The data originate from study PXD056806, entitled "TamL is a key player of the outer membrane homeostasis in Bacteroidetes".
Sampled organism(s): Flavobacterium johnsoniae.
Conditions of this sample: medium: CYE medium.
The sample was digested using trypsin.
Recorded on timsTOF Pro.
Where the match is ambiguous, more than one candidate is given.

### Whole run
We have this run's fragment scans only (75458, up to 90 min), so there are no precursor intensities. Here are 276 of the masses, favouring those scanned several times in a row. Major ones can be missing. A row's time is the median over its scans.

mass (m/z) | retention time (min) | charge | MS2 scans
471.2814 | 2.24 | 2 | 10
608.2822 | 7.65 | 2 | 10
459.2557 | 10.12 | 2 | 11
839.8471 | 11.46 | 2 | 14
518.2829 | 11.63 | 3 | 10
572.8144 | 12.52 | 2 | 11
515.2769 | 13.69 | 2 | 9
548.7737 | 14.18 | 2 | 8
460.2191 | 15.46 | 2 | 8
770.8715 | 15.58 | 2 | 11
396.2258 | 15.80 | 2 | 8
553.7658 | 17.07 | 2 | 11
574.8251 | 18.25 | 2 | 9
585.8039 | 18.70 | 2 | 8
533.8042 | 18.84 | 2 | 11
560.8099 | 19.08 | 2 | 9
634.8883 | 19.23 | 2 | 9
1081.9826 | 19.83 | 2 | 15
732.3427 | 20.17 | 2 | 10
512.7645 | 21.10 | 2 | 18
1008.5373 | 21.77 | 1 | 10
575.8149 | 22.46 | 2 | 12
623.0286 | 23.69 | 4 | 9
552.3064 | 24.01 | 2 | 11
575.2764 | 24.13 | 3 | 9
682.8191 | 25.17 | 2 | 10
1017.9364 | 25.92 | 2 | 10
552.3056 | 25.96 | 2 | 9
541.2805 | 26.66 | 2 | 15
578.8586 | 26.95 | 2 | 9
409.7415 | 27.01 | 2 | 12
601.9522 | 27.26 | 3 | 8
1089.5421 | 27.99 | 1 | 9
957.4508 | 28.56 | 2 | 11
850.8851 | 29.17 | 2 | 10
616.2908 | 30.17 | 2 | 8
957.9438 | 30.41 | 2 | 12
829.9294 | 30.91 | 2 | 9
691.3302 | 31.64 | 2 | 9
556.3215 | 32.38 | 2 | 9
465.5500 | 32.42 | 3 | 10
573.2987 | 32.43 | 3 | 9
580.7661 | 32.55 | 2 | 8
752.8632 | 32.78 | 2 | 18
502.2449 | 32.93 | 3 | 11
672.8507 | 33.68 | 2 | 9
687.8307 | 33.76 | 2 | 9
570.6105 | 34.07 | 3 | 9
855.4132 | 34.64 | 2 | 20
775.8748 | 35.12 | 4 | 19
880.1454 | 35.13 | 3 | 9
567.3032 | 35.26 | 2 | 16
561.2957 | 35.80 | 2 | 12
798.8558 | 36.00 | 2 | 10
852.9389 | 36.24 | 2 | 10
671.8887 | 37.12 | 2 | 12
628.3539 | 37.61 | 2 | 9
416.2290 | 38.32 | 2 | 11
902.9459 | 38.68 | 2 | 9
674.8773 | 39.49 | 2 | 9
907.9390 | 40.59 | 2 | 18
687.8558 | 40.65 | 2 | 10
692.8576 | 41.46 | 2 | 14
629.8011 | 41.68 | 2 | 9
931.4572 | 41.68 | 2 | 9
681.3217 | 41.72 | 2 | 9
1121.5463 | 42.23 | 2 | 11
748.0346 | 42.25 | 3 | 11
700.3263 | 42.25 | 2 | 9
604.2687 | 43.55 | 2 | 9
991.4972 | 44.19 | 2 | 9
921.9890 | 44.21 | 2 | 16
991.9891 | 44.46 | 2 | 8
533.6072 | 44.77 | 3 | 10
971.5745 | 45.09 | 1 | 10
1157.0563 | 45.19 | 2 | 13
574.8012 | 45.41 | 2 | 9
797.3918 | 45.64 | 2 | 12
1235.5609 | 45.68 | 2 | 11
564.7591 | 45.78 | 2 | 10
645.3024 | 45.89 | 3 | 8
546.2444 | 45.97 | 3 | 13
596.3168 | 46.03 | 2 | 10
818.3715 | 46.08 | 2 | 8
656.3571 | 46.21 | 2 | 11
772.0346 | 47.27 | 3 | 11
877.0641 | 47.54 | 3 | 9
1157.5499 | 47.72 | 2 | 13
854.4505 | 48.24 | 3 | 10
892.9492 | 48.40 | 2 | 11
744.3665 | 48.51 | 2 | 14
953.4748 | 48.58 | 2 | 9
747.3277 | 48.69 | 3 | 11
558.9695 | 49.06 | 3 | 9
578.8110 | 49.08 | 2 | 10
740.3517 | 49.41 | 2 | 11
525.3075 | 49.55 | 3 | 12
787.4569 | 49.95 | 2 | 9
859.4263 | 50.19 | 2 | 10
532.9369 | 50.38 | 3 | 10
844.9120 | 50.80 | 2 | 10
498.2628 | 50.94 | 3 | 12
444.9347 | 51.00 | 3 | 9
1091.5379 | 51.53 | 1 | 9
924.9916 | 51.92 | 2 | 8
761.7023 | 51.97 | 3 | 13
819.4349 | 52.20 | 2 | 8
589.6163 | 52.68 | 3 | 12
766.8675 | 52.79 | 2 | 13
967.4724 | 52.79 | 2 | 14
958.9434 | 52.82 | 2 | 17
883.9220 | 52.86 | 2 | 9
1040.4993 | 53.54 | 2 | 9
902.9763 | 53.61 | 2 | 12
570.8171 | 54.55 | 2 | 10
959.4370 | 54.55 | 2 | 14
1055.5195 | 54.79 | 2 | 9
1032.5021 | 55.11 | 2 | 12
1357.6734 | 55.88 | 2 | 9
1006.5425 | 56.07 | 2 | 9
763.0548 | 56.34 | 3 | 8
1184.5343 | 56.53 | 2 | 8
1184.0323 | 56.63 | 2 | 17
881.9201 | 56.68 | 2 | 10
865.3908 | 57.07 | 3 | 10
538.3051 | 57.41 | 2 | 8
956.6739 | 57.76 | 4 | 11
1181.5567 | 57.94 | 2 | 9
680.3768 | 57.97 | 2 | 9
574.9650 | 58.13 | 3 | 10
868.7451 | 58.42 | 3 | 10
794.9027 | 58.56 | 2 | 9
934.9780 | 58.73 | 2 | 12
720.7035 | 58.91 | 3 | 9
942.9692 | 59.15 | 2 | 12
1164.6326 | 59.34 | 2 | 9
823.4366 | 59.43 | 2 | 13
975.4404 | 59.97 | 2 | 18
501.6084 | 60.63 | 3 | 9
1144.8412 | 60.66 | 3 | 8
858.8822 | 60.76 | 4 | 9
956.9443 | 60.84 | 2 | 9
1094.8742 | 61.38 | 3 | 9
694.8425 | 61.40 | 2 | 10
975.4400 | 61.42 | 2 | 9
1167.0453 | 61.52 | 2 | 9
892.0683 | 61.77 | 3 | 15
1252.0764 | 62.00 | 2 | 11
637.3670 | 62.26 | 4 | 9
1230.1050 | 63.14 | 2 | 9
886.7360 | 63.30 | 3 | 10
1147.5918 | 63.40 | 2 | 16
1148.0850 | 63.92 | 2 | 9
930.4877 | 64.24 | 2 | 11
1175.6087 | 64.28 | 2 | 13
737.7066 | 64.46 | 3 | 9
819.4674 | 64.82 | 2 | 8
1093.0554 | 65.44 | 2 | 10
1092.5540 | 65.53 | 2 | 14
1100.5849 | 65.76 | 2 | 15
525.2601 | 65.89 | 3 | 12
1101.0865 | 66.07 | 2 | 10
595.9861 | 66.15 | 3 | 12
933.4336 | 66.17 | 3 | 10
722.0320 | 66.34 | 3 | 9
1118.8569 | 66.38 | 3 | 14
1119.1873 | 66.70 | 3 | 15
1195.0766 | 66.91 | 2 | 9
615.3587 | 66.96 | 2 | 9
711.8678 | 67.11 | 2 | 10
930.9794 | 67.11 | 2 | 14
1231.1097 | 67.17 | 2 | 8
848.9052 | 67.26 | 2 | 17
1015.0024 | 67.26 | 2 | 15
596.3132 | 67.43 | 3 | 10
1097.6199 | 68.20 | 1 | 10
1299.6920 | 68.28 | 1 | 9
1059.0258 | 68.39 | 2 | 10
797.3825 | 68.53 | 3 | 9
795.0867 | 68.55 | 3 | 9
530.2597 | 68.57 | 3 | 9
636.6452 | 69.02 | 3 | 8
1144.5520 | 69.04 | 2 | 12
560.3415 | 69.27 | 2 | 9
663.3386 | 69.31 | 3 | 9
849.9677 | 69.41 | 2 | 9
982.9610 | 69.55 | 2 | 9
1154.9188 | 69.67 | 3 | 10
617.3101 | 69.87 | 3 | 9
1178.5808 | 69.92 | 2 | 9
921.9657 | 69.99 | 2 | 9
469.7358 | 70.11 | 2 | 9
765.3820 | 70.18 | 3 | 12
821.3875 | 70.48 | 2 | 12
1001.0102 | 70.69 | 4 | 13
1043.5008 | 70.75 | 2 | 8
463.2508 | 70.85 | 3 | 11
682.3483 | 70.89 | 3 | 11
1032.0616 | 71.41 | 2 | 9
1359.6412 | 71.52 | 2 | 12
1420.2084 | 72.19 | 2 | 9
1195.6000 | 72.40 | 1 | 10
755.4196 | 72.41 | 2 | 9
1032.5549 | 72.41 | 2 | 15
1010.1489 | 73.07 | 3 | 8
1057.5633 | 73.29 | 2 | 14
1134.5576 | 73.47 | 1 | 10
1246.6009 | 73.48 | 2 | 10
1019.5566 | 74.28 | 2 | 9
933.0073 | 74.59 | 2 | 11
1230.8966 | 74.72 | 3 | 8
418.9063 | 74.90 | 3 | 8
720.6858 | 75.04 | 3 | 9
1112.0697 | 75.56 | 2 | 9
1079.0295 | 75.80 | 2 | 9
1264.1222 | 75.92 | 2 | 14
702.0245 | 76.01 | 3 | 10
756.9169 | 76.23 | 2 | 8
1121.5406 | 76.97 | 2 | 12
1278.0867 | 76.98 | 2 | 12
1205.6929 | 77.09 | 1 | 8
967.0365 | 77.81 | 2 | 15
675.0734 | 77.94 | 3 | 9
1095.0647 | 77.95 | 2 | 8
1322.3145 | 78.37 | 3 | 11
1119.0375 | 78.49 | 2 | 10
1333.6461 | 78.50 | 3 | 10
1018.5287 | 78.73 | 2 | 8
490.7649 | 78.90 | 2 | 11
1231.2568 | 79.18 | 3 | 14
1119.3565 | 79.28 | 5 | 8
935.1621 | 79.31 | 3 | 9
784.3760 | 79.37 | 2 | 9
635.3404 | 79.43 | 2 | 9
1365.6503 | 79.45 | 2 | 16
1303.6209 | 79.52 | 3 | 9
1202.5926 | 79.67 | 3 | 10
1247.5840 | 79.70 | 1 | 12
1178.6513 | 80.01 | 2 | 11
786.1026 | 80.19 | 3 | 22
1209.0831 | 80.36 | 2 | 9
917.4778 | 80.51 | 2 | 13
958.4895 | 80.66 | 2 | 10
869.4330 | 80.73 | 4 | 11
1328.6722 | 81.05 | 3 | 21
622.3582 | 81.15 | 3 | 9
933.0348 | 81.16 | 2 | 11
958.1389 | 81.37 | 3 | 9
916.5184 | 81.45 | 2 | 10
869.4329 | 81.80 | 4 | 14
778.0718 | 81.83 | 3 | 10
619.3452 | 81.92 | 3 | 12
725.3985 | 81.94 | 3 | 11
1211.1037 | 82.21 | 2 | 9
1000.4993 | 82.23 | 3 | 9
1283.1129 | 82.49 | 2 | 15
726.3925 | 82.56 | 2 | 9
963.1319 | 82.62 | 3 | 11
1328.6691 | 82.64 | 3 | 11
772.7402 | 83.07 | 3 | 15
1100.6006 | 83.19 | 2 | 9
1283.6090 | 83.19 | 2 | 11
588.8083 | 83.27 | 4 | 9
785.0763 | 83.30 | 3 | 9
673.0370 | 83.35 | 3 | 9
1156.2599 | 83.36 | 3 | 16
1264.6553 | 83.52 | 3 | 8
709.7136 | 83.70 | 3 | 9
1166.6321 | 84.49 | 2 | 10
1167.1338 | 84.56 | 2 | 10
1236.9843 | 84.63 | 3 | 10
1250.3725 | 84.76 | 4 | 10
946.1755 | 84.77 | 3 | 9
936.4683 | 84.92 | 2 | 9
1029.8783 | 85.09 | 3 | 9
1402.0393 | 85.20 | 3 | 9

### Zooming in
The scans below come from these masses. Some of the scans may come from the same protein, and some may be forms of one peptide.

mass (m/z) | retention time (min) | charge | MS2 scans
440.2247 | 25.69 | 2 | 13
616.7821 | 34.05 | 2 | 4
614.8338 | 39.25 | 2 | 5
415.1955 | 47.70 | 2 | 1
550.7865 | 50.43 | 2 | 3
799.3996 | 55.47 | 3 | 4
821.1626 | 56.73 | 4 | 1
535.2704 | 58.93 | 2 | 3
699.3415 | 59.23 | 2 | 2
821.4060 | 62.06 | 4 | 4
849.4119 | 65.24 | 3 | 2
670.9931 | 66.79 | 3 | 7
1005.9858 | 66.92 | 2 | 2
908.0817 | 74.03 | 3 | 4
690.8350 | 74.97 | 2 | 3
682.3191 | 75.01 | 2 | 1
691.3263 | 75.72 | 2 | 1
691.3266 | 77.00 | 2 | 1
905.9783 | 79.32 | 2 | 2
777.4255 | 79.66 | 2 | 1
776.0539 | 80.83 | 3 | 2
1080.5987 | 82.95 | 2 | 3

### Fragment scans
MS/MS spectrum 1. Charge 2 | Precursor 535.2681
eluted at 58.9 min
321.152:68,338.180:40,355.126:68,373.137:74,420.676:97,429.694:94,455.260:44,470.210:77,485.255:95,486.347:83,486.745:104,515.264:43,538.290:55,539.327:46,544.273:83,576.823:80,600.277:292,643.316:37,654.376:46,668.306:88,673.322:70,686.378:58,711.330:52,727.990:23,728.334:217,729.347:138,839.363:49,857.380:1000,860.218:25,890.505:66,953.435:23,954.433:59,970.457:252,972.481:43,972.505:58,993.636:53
Fragment assignments: 338.180 is y2 +YR, 485.255 is y3 +F, 600.277 is y4 +D, 728.334 is y5 +Q, 857.380 is y6 +E, 970.457 is y7 +L, 321.152 is y2-NH3, 839.363 is y6-H2O, 420.676 is y6-NH3++, 953.435 is y7-NH3, 355.126 is EQD-H2O internal, 373.137 is EQD internal
Candidate: VLEQDFYR (almost certain)

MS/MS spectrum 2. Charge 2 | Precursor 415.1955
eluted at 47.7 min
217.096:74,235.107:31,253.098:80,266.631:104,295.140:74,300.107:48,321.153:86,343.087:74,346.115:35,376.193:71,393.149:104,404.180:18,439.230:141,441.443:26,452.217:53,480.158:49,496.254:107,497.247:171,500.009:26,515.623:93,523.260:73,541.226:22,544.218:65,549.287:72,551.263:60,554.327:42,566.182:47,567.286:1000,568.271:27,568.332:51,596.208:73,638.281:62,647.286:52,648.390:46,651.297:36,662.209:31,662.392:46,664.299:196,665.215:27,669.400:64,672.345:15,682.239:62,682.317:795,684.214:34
Fragment assignments: 439.230 is y3 +TYR, 496.254 is y4 +G, 567.286 is y5 +A, 682.317 is y6 +D, 321.153 is y2-NH3, 549.287 is y5-H2O, 664.299 is y6-H2O, 235.107 is a2
Candidate: FDAGTYR (almost certain)

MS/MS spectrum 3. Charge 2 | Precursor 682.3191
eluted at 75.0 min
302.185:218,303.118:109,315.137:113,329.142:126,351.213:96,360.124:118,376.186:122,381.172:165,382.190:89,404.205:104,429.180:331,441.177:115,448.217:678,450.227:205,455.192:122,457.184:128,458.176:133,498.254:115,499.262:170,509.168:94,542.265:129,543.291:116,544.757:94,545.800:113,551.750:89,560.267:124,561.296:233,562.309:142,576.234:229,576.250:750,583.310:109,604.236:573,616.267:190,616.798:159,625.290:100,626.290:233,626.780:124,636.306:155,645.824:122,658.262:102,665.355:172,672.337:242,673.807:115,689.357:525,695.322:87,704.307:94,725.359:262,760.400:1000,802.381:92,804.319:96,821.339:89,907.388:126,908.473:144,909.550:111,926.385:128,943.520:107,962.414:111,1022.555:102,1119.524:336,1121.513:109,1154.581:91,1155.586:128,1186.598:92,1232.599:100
Fragment assignments: 448.217 is y3 +WDK, 561.296 is y4 +L, 689.357 is y5 +Q, 760.400 is y6 +A, 1119.524 is y9 +DN[Ammonia-loss]F, 560.267 is y9++, 604.236 is b5, 543.291 is y4-H2O, 672.337 is y5-NH3, 551.750 is y9-NH3++, 658.262 is b6-NH3, 673.807 is prec-NH3++, 499.262 is AQLW internal
Candidate: LMDN[Ammonia-loss]FAQLWDK (about even)

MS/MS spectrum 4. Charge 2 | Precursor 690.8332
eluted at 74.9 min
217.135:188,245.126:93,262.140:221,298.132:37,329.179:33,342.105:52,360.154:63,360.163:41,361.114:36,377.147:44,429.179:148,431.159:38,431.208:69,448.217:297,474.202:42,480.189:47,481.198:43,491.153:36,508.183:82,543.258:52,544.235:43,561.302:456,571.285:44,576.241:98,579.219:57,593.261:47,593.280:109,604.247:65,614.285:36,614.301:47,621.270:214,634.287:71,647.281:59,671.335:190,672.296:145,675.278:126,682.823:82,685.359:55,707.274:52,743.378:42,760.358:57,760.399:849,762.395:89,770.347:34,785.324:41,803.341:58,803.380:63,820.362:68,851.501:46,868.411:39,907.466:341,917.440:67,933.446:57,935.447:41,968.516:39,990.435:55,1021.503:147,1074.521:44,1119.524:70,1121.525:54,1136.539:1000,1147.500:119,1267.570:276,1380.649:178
Fragment assignments: 262.140 is y2 +DK, 448.217 is y3 +W, 561.302 is y4 +L, 760.399 is y6 +AQ, 907.466 is y7 +F, 1021.503 is y8 +N, 1136.539 is y9 +D, 1267.570 is y10 +M, 634.287 is y10++, 360.163 is b3 +LMD, 474.202 is b4 +N, 621.270 is b5 +F, 820.362 is b7 +AQ, 933.446 is b8 +L, 1119.524 is b9 +W, 743.378 is y6-NH3, 604.247 is b5-NH3, 675.278 is b6-NH3, 803.341 is b7-NH3, 217.135 is a2, 1380.649 is prec, 361.114 is MDN internal, 377.147 is DNF internal, 508.183 is MDNF internal, 543.258 is QLWD internal
Candidate: LMDNFAQLWDK (almost certain)

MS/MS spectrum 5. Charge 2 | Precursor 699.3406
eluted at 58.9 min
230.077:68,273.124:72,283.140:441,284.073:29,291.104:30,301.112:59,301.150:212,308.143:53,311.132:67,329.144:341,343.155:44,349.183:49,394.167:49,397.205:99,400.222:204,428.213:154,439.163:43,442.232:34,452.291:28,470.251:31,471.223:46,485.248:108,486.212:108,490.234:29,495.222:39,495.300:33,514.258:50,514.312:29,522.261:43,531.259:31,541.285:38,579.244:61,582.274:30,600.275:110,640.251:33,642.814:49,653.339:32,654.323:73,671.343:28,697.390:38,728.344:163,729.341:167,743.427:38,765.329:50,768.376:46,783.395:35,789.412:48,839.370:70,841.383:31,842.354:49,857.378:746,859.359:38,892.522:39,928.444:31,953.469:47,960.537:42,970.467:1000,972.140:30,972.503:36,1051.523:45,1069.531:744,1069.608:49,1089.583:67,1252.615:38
Compared with scan 1, the neutral mass is about 328.14 Da heavier. Recurring here: scan 1's y3, y4, y5, y6 and y7.
Fragment assignments: 485.248 is y3 +FYR, 600.275 is y4 +D, 728.344 is y5 +Q, 857.378 is y6 +E, 970.467 is y7 +L, 1069.531 is y8 +V, 230.077 is b3 +GDG, 329.144 is b4 +V, 428.213 is b5 +V, 582.274 is y4-H2O, 839.370 is y6-H2O, 1051.523 is y8-H2O, 311.132 is b4-H2O, 301.150 is a4
Candidate: GDGVVLEQDFYR (almost certain)

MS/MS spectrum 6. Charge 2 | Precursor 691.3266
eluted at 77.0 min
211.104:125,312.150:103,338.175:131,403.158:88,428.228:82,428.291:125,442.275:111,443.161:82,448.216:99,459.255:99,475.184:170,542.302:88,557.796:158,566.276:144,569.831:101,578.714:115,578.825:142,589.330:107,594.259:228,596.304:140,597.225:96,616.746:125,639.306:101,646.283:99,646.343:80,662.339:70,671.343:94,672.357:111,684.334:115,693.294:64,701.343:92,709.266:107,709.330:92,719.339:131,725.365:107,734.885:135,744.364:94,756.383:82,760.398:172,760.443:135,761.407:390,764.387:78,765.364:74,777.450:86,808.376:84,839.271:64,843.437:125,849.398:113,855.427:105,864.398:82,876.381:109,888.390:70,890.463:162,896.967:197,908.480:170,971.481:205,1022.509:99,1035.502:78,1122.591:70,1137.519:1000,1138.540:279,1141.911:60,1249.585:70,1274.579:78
Compared with scan 4, the neutral mass is about 0.99 Da heavier. The peaks in common include scan 4's y3 and y6. Moved by the same mass: that scan's b4 to 475.184, y8 to 1022.509, y9 to 1137.519.
Fragment assignments: 448.216 is y3 +WDK, 760.398 is y6 +AQL, 1022.509 is y8 +N[Deamidated]F, 1137.519 is y9 +D, 475.184 is b4, 693.294 is b6 +FA, 671.343 is y5-H2O, 428.228 is QLW internal
Candidate: LMDN[Deamidated]FAQLWDK (almost certain)

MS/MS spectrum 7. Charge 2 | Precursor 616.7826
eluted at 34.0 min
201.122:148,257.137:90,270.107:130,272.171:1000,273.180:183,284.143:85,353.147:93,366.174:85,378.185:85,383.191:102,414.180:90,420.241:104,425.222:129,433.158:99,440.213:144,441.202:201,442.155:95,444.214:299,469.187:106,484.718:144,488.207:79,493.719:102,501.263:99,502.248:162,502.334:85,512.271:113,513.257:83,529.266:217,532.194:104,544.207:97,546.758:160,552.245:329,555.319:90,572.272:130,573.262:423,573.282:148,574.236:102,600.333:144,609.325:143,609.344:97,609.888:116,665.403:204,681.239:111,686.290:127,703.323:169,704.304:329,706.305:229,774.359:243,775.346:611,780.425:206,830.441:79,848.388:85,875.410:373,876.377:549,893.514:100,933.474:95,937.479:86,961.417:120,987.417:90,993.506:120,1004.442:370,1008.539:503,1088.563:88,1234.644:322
Fragment assignments: 272.171 is y2 +PR, 444.214 is y4 +GD, 573.262 is y5 +Q[Deamidated], 704.304 is y6 +M, 775.346 is y7 +A, 876.377 is y8 +T, 1004.442 is y9 +Q, 529.266 is b5, 686.290 is y6-H2O, 987.417 is y9-NH3, 493.719 is y9-H2O++, 440.213 is b4-H2O, 441.202 is b4-NH3, 201.122 is a2, 501.263 is a5, 270.107 is GDP internal
Candidate: DLQTAMQ[Deamidated]GDPR (almost certain)

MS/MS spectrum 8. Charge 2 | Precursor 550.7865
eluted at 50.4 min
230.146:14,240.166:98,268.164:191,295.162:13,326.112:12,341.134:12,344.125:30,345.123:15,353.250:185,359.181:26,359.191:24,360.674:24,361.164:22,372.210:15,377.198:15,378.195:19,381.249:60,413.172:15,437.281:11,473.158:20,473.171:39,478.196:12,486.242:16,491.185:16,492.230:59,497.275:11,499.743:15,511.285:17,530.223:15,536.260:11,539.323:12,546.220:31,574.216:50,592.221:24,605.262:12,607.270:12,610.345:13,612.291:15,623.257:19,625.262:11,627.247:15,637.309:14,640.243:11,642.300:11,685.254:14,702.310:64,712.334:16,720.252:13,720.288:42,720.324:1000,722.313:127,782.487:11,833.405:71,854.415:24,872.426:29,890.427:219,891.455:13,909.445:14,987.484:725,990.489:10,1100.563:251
Fragment assignments: 377.198 is y3 +ETK, 492.230 is y4 +D, 720.324 is y6 +PM, 833.405 is y7 +I, 890.427 is y8 +G, 987.484 is y9 +P, 268.164 is b3 +LPG, 381.249 is b4 +I, 230.146 is y2-H2O, 359.191 is y3-H2O, 605.262 is y5-H2O, 702.310 is y6-H2O, 872.426 is y8-H2O, 240.166 is a3, 1100.563 is prec, 344.125 is PMD internal, 473.171 is PMDE internal, 574.216 is PMDET internal
Candidate: LPGIPMDETK (almost certain)

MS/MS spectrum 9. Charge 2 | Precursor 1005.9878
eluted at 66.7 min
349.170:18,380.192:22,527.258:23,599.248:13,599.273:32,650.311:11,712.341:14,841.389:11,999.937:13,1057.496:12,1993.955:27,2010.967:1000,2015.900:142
Fragment assignments: 349.170 is y3 +SDK, 712.341 is y6 +ISY, 841.389 is y7 +E, 380.192 is b3 +LHE, 527.258 is b4 +F, 1057.496 is b9, 650.311 is b11++ +LE, 2010.967 is prec
Candidate: LHEFNSESILEISYSDK (highly likely)

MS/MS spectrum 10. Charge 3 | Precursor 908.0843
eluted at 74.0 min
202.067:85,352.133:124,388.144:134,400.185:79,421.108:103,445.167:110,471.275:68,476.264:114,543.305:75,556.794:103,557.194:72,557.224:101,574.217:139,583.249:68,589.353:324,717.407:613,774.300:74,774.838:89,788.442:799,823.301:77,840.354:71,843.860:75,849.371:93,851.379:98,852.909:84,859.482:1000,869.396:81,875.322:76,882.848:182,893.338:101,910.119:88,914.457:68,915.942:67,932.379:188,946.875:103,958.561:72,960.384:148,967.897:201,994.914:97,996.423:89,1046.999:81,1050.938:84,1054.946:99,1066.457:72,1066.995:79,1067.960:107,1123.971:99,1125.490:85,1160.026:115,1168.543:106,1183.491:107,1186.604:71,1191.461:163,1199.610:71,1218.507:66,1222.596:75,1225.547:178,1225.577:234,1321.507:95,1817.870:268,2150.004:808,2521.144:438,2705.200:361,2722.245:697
Fragment assignments: 476.264 is y4, 589.353 is y5 +L, 717.407 is y6 +Q, 788.442 is y7 +A, 859.482 is y8 +A, 958.561 is y9 +V, 915.942 is y17++, 1225.547 is y22++, 2521.144 is y23 +A, 388.144 is b4, 574.217 is b5 +W, 882.848 is b16++, 932.379 is b17++ +V, 967.897 is b18++ +A, 556.794 is y11-NH3++, 557.194 is b5-NH3, 875.322 is b8-NH3, 994.914 is b19-NH3++, 400.185 is EGNV internal
Candidate: SNADWGNFERGDDEGNVAAQLMGIR (highly likely)

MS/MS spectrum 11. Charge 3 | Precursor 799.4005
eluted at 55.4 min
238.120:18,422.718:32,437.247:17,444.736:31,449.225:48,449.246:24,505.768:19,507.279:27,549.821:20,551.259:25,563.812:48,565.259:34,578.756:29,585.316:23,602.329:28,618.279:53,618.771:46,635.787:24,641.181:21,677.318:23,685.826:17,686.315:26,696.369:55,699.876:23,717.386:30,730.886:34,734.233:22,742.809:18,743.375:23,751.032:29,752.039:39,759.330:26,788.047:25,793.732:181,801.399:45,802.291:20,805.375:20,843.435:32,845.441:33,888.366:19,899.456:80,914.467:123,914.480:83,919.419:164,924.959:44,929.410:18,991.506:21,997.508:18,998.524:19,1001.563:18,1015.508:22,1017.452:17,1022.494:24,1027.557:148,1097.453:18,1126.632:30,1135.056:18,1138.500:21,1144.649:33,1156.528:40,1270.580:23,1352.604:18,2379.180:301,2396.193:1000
Fragment assignments: 805.375 is y7, 919.419 is y9 +GG, 1156.528 is y12 +GT[Dehydrated]P, 578.756 is y12++, 1270.580 is y13 +N, 635.787 is y13++, 696.369 is b7, 843.435 is b8 +F, 914.467 is b9 +A, 1027.557 is b10 +L, 1126.632 is b11 +V, 563.812 is b11++, 1015.508 is b21++, 686.315 is y6-H2O, 1138.500 is y12-H2O, 1352.604 is y14-NH3, 449.225 is b9-NH3++, 505.768 is b10-NH3++, 730.886 is b15-NH3++, 924.959 is b20-H2O++, 793.732 is prec-NH3+++, 2396.193 is prec, 238.120 is GT[Dehydrated]P internal
Candidate: KPEAAAQFALVNGT[Dehydrated]PGGTSSYGYK (less likely)

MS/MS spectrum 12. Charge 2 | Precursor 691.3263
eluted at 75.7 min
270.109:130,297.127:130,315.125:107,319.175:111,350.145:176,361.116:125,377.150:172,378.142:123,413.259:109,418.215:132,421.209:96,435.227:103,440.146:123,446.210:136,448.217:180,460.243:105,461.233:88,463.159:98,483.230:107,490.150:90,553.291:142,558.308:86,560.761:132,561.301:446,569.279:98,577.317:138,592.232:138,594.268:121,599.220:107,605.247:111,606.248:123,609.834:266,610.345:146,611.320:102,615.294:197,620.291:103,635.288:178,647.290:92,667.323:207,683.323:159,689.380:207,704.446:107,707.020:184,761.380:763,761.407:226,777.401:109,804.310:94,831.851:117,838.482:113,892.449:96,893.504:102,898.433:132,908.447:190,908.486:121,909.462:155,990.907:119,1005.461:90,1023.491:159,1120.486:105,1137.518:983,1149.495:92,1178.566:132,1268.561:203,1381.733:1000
Compared with scan 4, this peptide measures about 0.99 Da heavier. Recurring here: scan 4's y3 and y4. Moved by the same mass: that scan's y6 to 761.380, y7 to 908.447, y9 to 1137.518, y10 to 1268.561.
Fragment assignments: 448.217 is y3 +WDK, 561.301 is y4 +L, 761.380 is y6 +AQ[Deamidated], 908.447 is y7 +F, 1137.518 is y9 +DN, 1268.561 is y10 +M, 446.210 is y7-NH3++, 1005.461 is y8-NH3, 1120.486 is y9-NH3, 361.116 is MDN internal
Candidate: LMDNFAQ[Deamidated]LWDK (almost certain)

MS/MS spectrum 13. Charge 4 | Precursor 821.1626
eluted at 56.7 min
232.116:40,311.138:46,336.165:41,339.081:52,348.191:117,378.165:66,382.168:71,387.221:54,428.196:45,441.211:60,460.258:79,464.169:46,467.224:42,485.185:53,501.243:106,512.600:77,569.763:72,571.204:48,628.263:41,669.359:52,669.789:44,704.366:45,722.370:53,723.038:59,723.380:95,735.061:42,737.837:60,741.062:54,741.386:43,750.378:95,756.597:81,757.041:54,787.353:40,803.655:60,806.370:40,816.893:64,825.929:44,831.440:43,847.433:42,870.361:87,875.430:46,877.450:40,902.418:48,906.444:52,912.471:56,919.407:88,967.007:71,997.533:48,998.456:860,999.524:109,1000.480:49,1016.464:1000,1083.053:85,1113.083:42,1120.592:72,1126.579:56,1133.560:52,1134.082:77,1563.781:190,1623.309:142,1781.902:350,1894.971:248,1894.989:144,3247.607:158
Fragment assignments: 919.407 is y9, 1016.464 is y10 +P, 348.191 is b3 +AYL, 1563.781 is b14, 1781.902 is b16 +FA, 1894.971 is b17 +L, 997.533 is b18++ +V, 1083.053 is b20++ +NG, 722.370 is b20+++, 787.353 is y7-H2O, 998.456 is y10-H2O, 816.893 is prec-NH3++++, 460.258 is QFAL internal
Candidate: AYLYDNKKPEAAAQFALVNGTPGGTSSYGYK (highly likely)

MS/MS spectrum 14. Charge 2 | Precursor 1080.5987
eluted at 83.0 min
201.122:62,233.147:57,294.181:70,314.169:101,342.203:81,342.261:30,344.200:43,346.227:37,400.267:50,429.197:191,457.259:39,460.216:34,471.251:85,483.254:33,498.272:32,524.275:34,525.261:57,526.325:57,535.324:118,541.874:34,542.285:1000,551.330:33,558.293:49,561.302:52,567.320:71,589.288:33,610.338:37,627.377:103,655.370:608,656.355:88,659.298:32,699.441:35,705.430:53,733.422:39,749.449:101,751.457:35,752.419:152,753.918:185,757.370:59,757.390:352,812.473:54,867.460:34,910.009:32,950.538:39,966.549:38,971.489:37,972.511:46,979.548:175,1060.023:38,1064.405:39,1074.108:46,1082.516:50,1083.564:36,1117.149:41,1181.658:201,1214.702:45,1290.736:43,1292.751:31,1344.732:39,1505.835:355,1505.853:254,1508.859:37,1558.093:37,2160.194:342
Fragment assignments: 589.288 is y5, 757.390 is y7 +PA, 1181.658 is y11, 1505.835 is y14 +PNL, 910.009 is y17++ +EAI, 966.549 is y18++ +I, 342.203 is b3 +DLI, 471.251 is b4 +E, 542.285 is b5 +A, 655.370 is b6 +I, 752.419 is b7 +P, 979.548 is b9 +NL, 1290.736 is b12 +PIT, 524.275 is b5-H2O, 201.122 is a2, 627.377 is a6, 2160.194 is prec, 429.197 is AN[Deamidated]EL internal, 535.324 is PNLPI internal
Candidate: DLIEAIPNLPITLPAN[Deamidated]ELGR (highly likely)

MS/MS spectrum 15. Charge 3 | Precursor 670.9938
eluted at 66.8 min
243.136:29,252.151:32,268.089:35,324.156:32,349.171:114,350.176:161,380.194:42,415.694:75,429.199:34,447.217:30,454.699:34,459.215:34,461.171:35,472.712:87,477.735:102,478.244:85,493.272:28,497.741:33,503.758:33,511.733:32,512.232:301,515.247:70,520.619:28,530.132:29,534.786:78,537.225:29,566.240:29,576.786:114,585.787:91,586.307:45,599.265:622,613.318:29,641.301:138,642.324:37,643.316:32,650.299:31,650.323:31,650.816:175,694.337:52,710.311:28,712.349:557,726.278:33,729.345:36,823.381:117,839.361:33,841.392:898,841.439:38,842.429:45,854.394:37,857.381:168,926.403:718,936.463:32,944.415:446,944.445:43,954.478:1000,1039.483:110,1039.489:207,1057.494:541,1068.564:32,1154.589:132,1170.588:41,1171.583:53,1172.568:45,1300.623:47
Same neutral mass as scan 9, in a different charge state and at about the same time. Shared peaks include that scan's b3, b9, b11++, y3, y6 and y7.
Fragment assignments: 349.171 is y3 +SDK, 512.232 is y4 +Y, 599.265 is y5 +S, 712.349 is y6 +I, 841.392 is y7 +E, 954.478 is y8 +L, 477.735 is y8++, 1154.589 is y10 +SI, 642.324 is y11++ +E, 380.194 is b3 +LHE, 641.301 is b5 +FN, 857.381 is b7 +SE, 429.199 is b7++, 944.415 is b8 +S, 472.712 is b8++, 1057.494 is b9 +I, 1170.588 is b10 +L, 585.787 is b10++, 650.323 is b11++ +E, 694.337 is y6-H2O, 823.381 is y7-H2O, 936.463 is y8-H2O, 839.361 is b7-H2O, 926.403 is b8-H2O, 1039.483 is b9-H2O, 576.786 is b10-H2O++, 243.136 is LE internal, 1171.583 is b10 13C
Candidate: LHEFNSESILEISYSDK (almost certain)

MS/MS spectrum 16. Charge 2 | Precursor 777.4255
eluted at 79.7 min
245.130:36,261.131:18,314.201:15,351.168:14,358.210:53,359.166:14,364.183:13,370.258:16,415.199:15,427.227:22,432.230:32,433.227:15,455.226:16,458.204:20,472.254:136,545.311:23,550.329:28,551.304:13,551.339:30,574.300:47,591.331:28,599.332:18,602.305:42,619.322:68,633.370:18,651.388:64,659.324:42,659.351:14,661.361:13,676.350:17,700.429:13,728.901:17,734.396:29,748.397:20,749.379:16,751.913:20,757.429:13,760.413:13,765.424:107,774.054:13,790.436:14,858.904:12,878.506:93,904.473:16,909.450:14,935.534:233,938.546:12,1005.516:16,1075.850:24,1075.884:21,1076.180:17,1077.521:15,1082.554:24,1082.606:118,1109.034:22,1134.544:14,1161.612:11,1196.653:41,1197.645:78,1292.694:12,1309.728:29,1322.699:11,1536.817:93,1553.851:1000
Fragment assignments: 550.329 is y4, 651.388 is y5 +T, 765.424 is y6 +N, 878.506 is y7 +I, 935.534 is y8 +G, 1082.606 is y9 +F, 1196.653 is y10 +N, 1309.728 is y11 +L, 728.901 is y12++ +F, 245.130 is b2 +PF, 358.210 is b3 +L, 472.254 is b4 +N, 619.322 is b5 +F, 676.350 is b6 +G, 633.370 is y5-H2O, 748.397 is y6-NH3, 1292.694 is y11-NH3, 455.226 is b4-NH3, 602.305 is b5-NH3, 659.324 is b6-NH3, 591.331 is a5, 1553.851 is prec
Candidate: PFLNFGINTYVIR (almost certain)

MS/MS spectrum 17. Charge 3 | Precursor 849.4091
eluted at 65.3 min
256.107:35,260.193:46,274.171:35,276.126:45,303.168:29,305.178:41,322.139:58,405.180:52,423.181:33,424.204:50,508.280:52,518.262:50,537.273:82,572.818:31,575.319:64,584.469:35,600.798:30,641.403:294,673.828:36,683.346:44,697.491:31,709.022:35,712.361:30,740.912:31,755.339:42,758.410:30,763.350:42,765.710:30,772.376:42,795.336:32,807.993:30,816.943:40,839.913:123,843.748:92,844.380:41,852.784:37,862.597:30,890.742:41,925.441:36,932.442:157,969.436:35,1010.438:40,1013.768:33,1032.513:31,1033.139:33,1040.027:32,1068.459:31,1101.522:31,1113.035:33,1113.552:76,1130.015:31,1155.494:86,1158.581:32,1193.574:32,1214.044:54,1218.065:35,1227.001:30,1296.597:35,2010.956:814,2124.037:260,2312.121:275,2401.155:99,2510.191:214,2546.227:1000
Fragment assignments: 260.193 is y2 +LK, 641.403 is y6, 600.798 is y12++, 932.442 is y18++, 2010.956 is y19 +F, 2124.037 is y20 +I, 1113.035 is y21++ +T, 2312.121 is y22 +S, 322.139 is b3 +YAS, 423.181 is b4 +T, 683.346 is b6 +IF, 673.828 is b12++, 405.180 is b4-H2O, 518.262 is b5-H2O, 772.376 is b15-H2O++, 843.748 is prec-NH3+++, 2546.227 is prec
Candidate: YASTIFDAGTYRGTGNDDPNGLLK (highly likely)

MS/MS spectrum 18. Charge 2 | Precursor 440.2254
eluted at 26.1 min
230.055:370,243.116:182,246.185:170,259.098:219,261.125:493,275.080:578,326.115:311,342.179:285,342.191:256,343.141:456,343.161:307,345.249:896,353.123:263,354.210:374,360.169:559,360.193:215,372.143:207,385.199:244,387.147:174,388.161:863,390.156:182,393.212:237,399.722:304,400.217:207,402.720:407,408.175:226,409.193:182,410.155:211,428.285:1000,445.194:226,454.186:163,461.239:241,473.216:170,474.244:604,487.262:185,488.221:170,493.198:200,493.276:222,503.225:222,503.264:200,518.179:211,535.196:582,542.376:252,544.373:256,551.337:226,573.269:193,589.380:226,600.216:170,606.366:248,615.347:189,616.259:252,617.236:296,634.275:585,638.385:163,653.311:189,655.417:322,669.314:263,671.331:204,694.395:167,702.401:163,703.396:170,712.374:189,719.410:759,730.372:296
Fragment assignments: 246.185 is y2 +VK, 345.249 is y3 +V, 719.410 is y6 +NIM[Oxidation], 275.080 is b2 +C[Carbamidomethyl]N, 388.161 is b3 +I, 535.196 is b4 +M[Oxidation], 634.275 is b5 +V, 428.285 is y4-CH4SO, 655.417 is y6-CH4SO, 518.179 is b4-NH3, 616.259 is b5-H2O, 617.236 is b5-NH3, 360.169 is a3, 360.193 is IM[Oxidation]V internal
Candidate: C[Carbamidomethyl]NIM[Oxidation]VVK (almost certain)

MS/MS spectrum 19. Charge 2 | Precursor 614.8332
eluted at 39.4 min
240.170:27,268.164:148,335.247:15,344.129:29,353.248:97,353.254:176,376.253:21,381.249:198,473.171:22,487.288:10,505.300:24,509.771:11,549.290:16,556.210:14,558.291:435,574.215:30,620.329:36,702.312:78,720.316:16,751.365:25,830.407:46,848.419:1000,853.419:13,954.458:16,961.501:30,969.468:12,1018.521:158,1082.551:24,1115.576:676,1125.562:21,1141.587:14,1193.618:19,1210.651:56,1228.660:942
Compared with scan 8, this peptide measures about 128.09 Da heavier. Recurring here: scan 8's b3 and b4. Moved by the same mass: that scan's y3 to 505.300 (y4 here), y4 to 620.329 (y5 here), y6 to 848.419 (y7 here), y7 to 961.501 (y8 here), y8 to 1018.521 (y9 here).
Fragment assignments: 376.253 is y3 +TKK, 505.300 is y4 +E, 620.329 is y5 +D, 751.365 is y6 +M, 848.419 is y7 +P, 961.501 is y8 +I, 1018.521 is y9 +G, 509.771 is y9++, 1115.576 is y10 +P, 558.291 is y10++, 268.164 is b3 +LPG, 381.249 is b4 +I, 853.419 is b8, 954.458 is b9 +T, 1082.551 is b10 +K, 487.288 is y4-H2O, 830.407 is y7-H2O, 549.290 is y10-H2O++, 240.170 is a3, 353.254 is a4, 1228.660 is prec, 344.129 is PMD internal, 473.171 is PMDE internal, 574.215 is PMDET internal, 702.312 is PMDETK internal
Candidate: LPGIPMDETKK (almost certain)

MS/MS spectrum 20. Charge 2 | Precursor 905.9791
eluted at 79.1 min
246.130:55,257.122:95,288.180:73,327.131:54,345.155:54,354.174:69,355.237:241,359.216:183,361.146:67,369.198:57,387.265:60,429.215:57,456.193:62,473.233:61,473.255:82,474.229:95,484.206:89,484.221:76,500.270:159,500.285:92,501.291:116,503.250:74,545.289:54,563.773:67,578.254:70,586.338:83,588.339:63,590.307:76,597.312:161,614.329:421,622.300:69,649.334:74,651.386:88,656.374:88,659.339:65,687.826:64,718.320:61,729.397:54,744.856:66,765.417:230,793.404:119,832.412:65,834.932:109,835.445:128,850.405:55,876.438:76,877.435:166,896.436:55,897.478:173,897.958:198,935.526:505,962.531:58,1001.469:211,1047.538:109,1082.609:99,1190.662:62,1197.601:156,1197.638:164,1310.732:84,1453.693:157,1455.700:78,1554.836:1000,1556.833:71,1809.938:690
Against scan 16, the neutral mass is about 257.11 Da heavier. Recurring here: scan 16's y5, y6, y8 and y9. Shifted by that mass: that scan's b5 to 876.438 (b8 here).
Fragment assignments: 387.265 is y3 +VIR, 651.386 is y5 +TY, 765.417 is y6 +N, 935.526 is y8 +GI, 1082.609 is y9 +F, 1197.638 is y10 +N[Deamidated], 1310.732 is y11 +L, 729.397 is y12++ +F, 1554.836 is y13 +P, 834.932 is y14++ +N, 257.122 is b3 +AAN, 354.174 is b4 +P, 614.329 is b6 +FL, 876.438 is b8 +N[Deamidated]F, 590.307 is y10-H2O++, 484.221 is b5-NH3, 597.312 is b6-NH3, 586.338 is a6, 897.478 is prec-NH3++
Candidate: AANPFLN[Deamidated]FGINTYVIR (almost certain)

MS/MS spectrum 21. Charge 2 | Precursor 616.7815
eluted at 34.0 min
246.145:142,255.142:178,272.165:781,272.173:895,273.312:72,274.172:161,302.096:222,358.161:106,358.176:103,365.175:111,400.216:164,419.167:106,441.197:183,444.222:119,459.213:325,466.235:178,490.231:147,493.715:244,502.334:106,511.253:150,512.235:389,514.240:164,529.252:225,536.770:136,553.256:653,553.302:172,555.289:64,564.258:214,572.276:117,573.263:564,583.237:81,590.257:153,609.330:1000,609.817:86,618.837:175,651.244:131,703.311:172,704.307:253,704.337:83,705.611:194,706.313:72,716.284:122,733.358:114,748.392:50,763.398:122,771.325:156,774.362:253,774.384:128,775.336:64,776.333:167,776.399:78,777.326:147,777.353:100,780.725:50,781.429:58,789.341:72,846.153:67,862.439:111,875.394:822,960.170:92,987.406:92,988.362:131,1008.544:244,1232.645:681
Fragment assignments: 272.173 is y2 +PR, 444.222 is y4 +GD, 572.276 is y5 +Q, 703.311 is y6 +M, 774.362 is y7 +A, 875.394 is y8 +T, 358.161 is b3 +DLQ[Deamidated], 459.213 is b4 +T, 789.341 is b7 +AMQ, 255.142 is y2-NH3, 987.406 is y9-NH3, 493.715 is y9-H2O++, 441.197 is b4-H2O, 512.235 is b5-H2O, 771.325 is b7-H2O
Candidate: DLQ[Deamidated]TAMQGDPR (highly likely)

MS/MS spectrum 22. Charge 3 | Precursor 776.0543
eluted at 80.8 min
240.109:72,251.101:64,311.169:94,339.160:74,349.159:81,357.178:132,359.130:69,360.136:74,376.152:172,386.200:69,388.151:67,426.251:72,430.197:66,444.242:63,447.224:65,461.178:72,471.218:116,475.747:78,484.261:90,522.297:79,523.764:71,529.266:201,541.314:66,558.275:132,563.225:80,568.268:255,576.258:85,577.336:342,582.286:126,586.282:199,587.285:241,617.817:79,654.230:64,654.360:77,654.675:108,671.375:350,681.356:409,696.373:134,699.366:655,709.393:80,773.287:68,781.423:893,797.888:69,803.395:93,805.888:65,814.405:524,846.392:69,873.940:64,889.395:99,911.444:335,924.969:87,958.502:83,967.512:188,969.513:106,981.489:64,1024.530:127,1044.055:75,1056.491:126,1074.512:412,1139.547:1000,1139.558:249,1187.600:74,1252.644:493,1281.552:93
Fragment assignments: 577.336 is y5, 781.423 is y7 +GF, 967.512 is y8 +W, 484.261 is y8++, 1024.530 is y9 +G, 1139.558 is y10 +N[Deamidated], 1252.644 is y11 +I, 814.405 is y14++ +PDY, 357.178 is b4, 529.266 is b6 +TA, 586.282 is b7 +G, 699.366 is b8 +L, 911.444 is b10 +PD, 1074.512 is b11 +Y, 1187.600 is b12 +I, 475.747 is y8-NH3++, 617.817 is y11-H2O++, 805.888 is y14-NH3++, 339.160 is b4-H2O, 568.268 is b7-H2O, 681.356 is b8-H2O, 1056.491 is b11-H2O, 671.375 is a8, 376.152 is PDY internal
Candidate: EAGVTAGLPDYIN[Deamidated]GWGFMVVTK (almost certain)

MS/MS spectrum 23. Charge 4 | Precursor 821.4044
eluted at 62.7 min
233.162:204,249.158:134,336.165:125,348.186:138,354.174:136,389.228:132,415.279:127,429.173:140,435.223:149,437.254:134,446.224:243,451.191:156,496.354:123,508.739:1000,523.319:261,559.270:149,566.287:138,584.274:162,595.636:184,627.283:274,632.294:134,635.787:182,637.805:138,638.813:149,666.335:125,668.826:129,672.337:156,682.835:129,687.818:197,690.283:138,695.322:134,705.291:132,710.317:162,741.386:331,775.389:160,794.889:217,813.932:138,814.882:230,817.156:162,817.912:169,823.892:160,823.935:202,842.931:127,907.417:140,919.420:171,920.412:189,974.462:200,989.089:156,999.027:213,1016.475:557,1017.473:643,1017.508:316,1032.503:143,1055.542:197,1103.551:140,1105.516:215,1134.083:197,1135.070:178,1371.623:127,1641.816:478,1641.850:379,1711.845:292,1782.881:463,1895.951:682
Fragment assignments: 919.420 is y9, 1016.475 is y10 +P, 508.739 is y10++, 559.270 is y11++ +T, 1711.845 is b15, 1782.881 is b16 +A, 1895.951 is b17 +L, 1134.083 is b21++, 635.787 is y13-H2O++, 1135.070 is y23-NH3++, 638.813 is b11-H2O++, 817.156 is prec-NH3++++, 1641.816 is prec++, 1017.473 is y10 13C
Candidate: AYLYDN[Deamidated]KKPEAAAQFALVNGTPGGTSSYGYK (less likely) or AYLYDNKKPEAAAQ[Deamidated]FALVNGTPGGTSSYGYK (less likely)

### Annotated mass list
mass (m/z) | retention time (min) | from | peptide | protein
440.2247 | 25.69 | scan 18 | C[Carbamidomethyl]NIM[Oxidation]VVK | Starch-binding associating with outer membrane (A0A1M5GES7)
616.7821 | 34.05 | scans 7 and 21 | DLQTAMQ[Deamidated]GDPR | Starch-binding associating with outer membrane (A0A1M5GES7)
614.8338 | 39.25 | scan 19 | LPGIPMDETKK | Starch-binding associating with outer membrane (A0A1M5GES7)
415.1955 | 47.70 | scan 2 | FDAGTYR | Starch-binding associating with outer membrane (A0A1M5GES7)
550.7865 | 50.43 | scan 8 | LPGIPMDETK | Starch-binding associating with outer membrane (A0A1M5GES7)
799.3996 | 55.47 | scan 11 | KPEAAAQFALVNGT[Dehydrated]PGGTSSYGYK (only a guess) | Starch-binding associating with outer membrane (A0A1M5GES7), if the peptide is right
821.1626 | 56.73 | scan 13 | AYLYDNKKPEAAAQFALVNGTPGGTSSYGYK | Starch-binding associating with outer membrane (A0A1M5GES7)
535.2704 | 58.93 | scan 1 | VLEQDFYR | Starch-binding associating with outer membrane (A0A1M5GES7)
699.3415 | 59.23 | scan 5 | GDGVVLEQDFYR | Starch-binding associating with outer membrane (A0A1M5GES7)
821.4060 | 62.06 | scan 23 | AYLYDN[Deamidated]KKPEAAAQFALVNGTPGGTSSYGYK (only a guess) | Starch-binding associating with outer membrane (A0A1M5GES7), if the peptide is right
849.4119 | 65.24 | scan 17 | YASTIFDAGTYRGTGNDDPNGLLK | Starch-binding associating with outer membrane (A0A1M5GES7)
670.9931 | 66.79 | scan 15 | LHEFNSESILEISYSDK | Starch-binding associating with outer membrane (A0A1M5GES7)
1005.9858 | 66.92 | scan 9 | LHEFNSESILEISYSDK | Starch-binding associating with outer membrane (A0A1M5GES7)
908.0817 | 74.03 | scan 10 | SNADWGNFERGDDEGNVAAQLMGIR | Starch-binding associating with outer membrane (A0A1M5GES7)
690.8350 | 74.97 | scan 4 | LMDNFAQLWDK | Starch-binding associating with outer membrane (A0A1M5GES7)
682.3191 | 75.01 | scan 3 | LMDN[Ammonia-loss]FAQLWDK (only a guess) | Starch-binding associating with outer membrane (A0A1M5GES7), if the peptide is right
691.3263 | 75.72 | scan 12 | LMDNFAQ[Deamidated]LWDK | Starch-binding associating with outer membrane (A0A1M5GES7)
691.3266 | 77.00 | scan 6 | LMDN[Deamidated]FAQLWDK | Starch-binding associating with outer membrane (A0A1M5GES7)
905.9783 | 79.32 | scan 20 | AANPFLN[Deamidated]FGINTYVIR | Starch-binding associating with outer membrane (A0A1M5GES7)
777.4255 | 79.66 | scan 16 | PFLNFGINTYVIR | Starch-binding associating with outer membrane (A0A1M5GES7)
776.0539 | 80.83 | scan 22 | EAGVTAGLPDYIN[Deamidated]GWGFMVVTK | Starch-binding associating with outer membrane (A0A1M5GES7)
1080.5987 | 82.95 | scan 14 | DLIEAIPNLPITLPAN[Deamidated]ELGR | Starch-binding associating with outer membrane (A0A1M5GES7)

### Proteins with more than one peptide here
- Scans 1, 2, 4, 5, 6, 7, 8, 9, 10, 12, 13, 14, 15, 16, 17, 18, 19, 20, 21 and 22: 16 peptides of Starch-binding associating with outer membrane (SAMN05444388_101373, A0A1M5GES7). These scans cover residues 32-43, 122-139, 194-213, 226-309, 315-371 and 395-410 of its 511 residues. Scans 3, 11 and 23 may belong here too.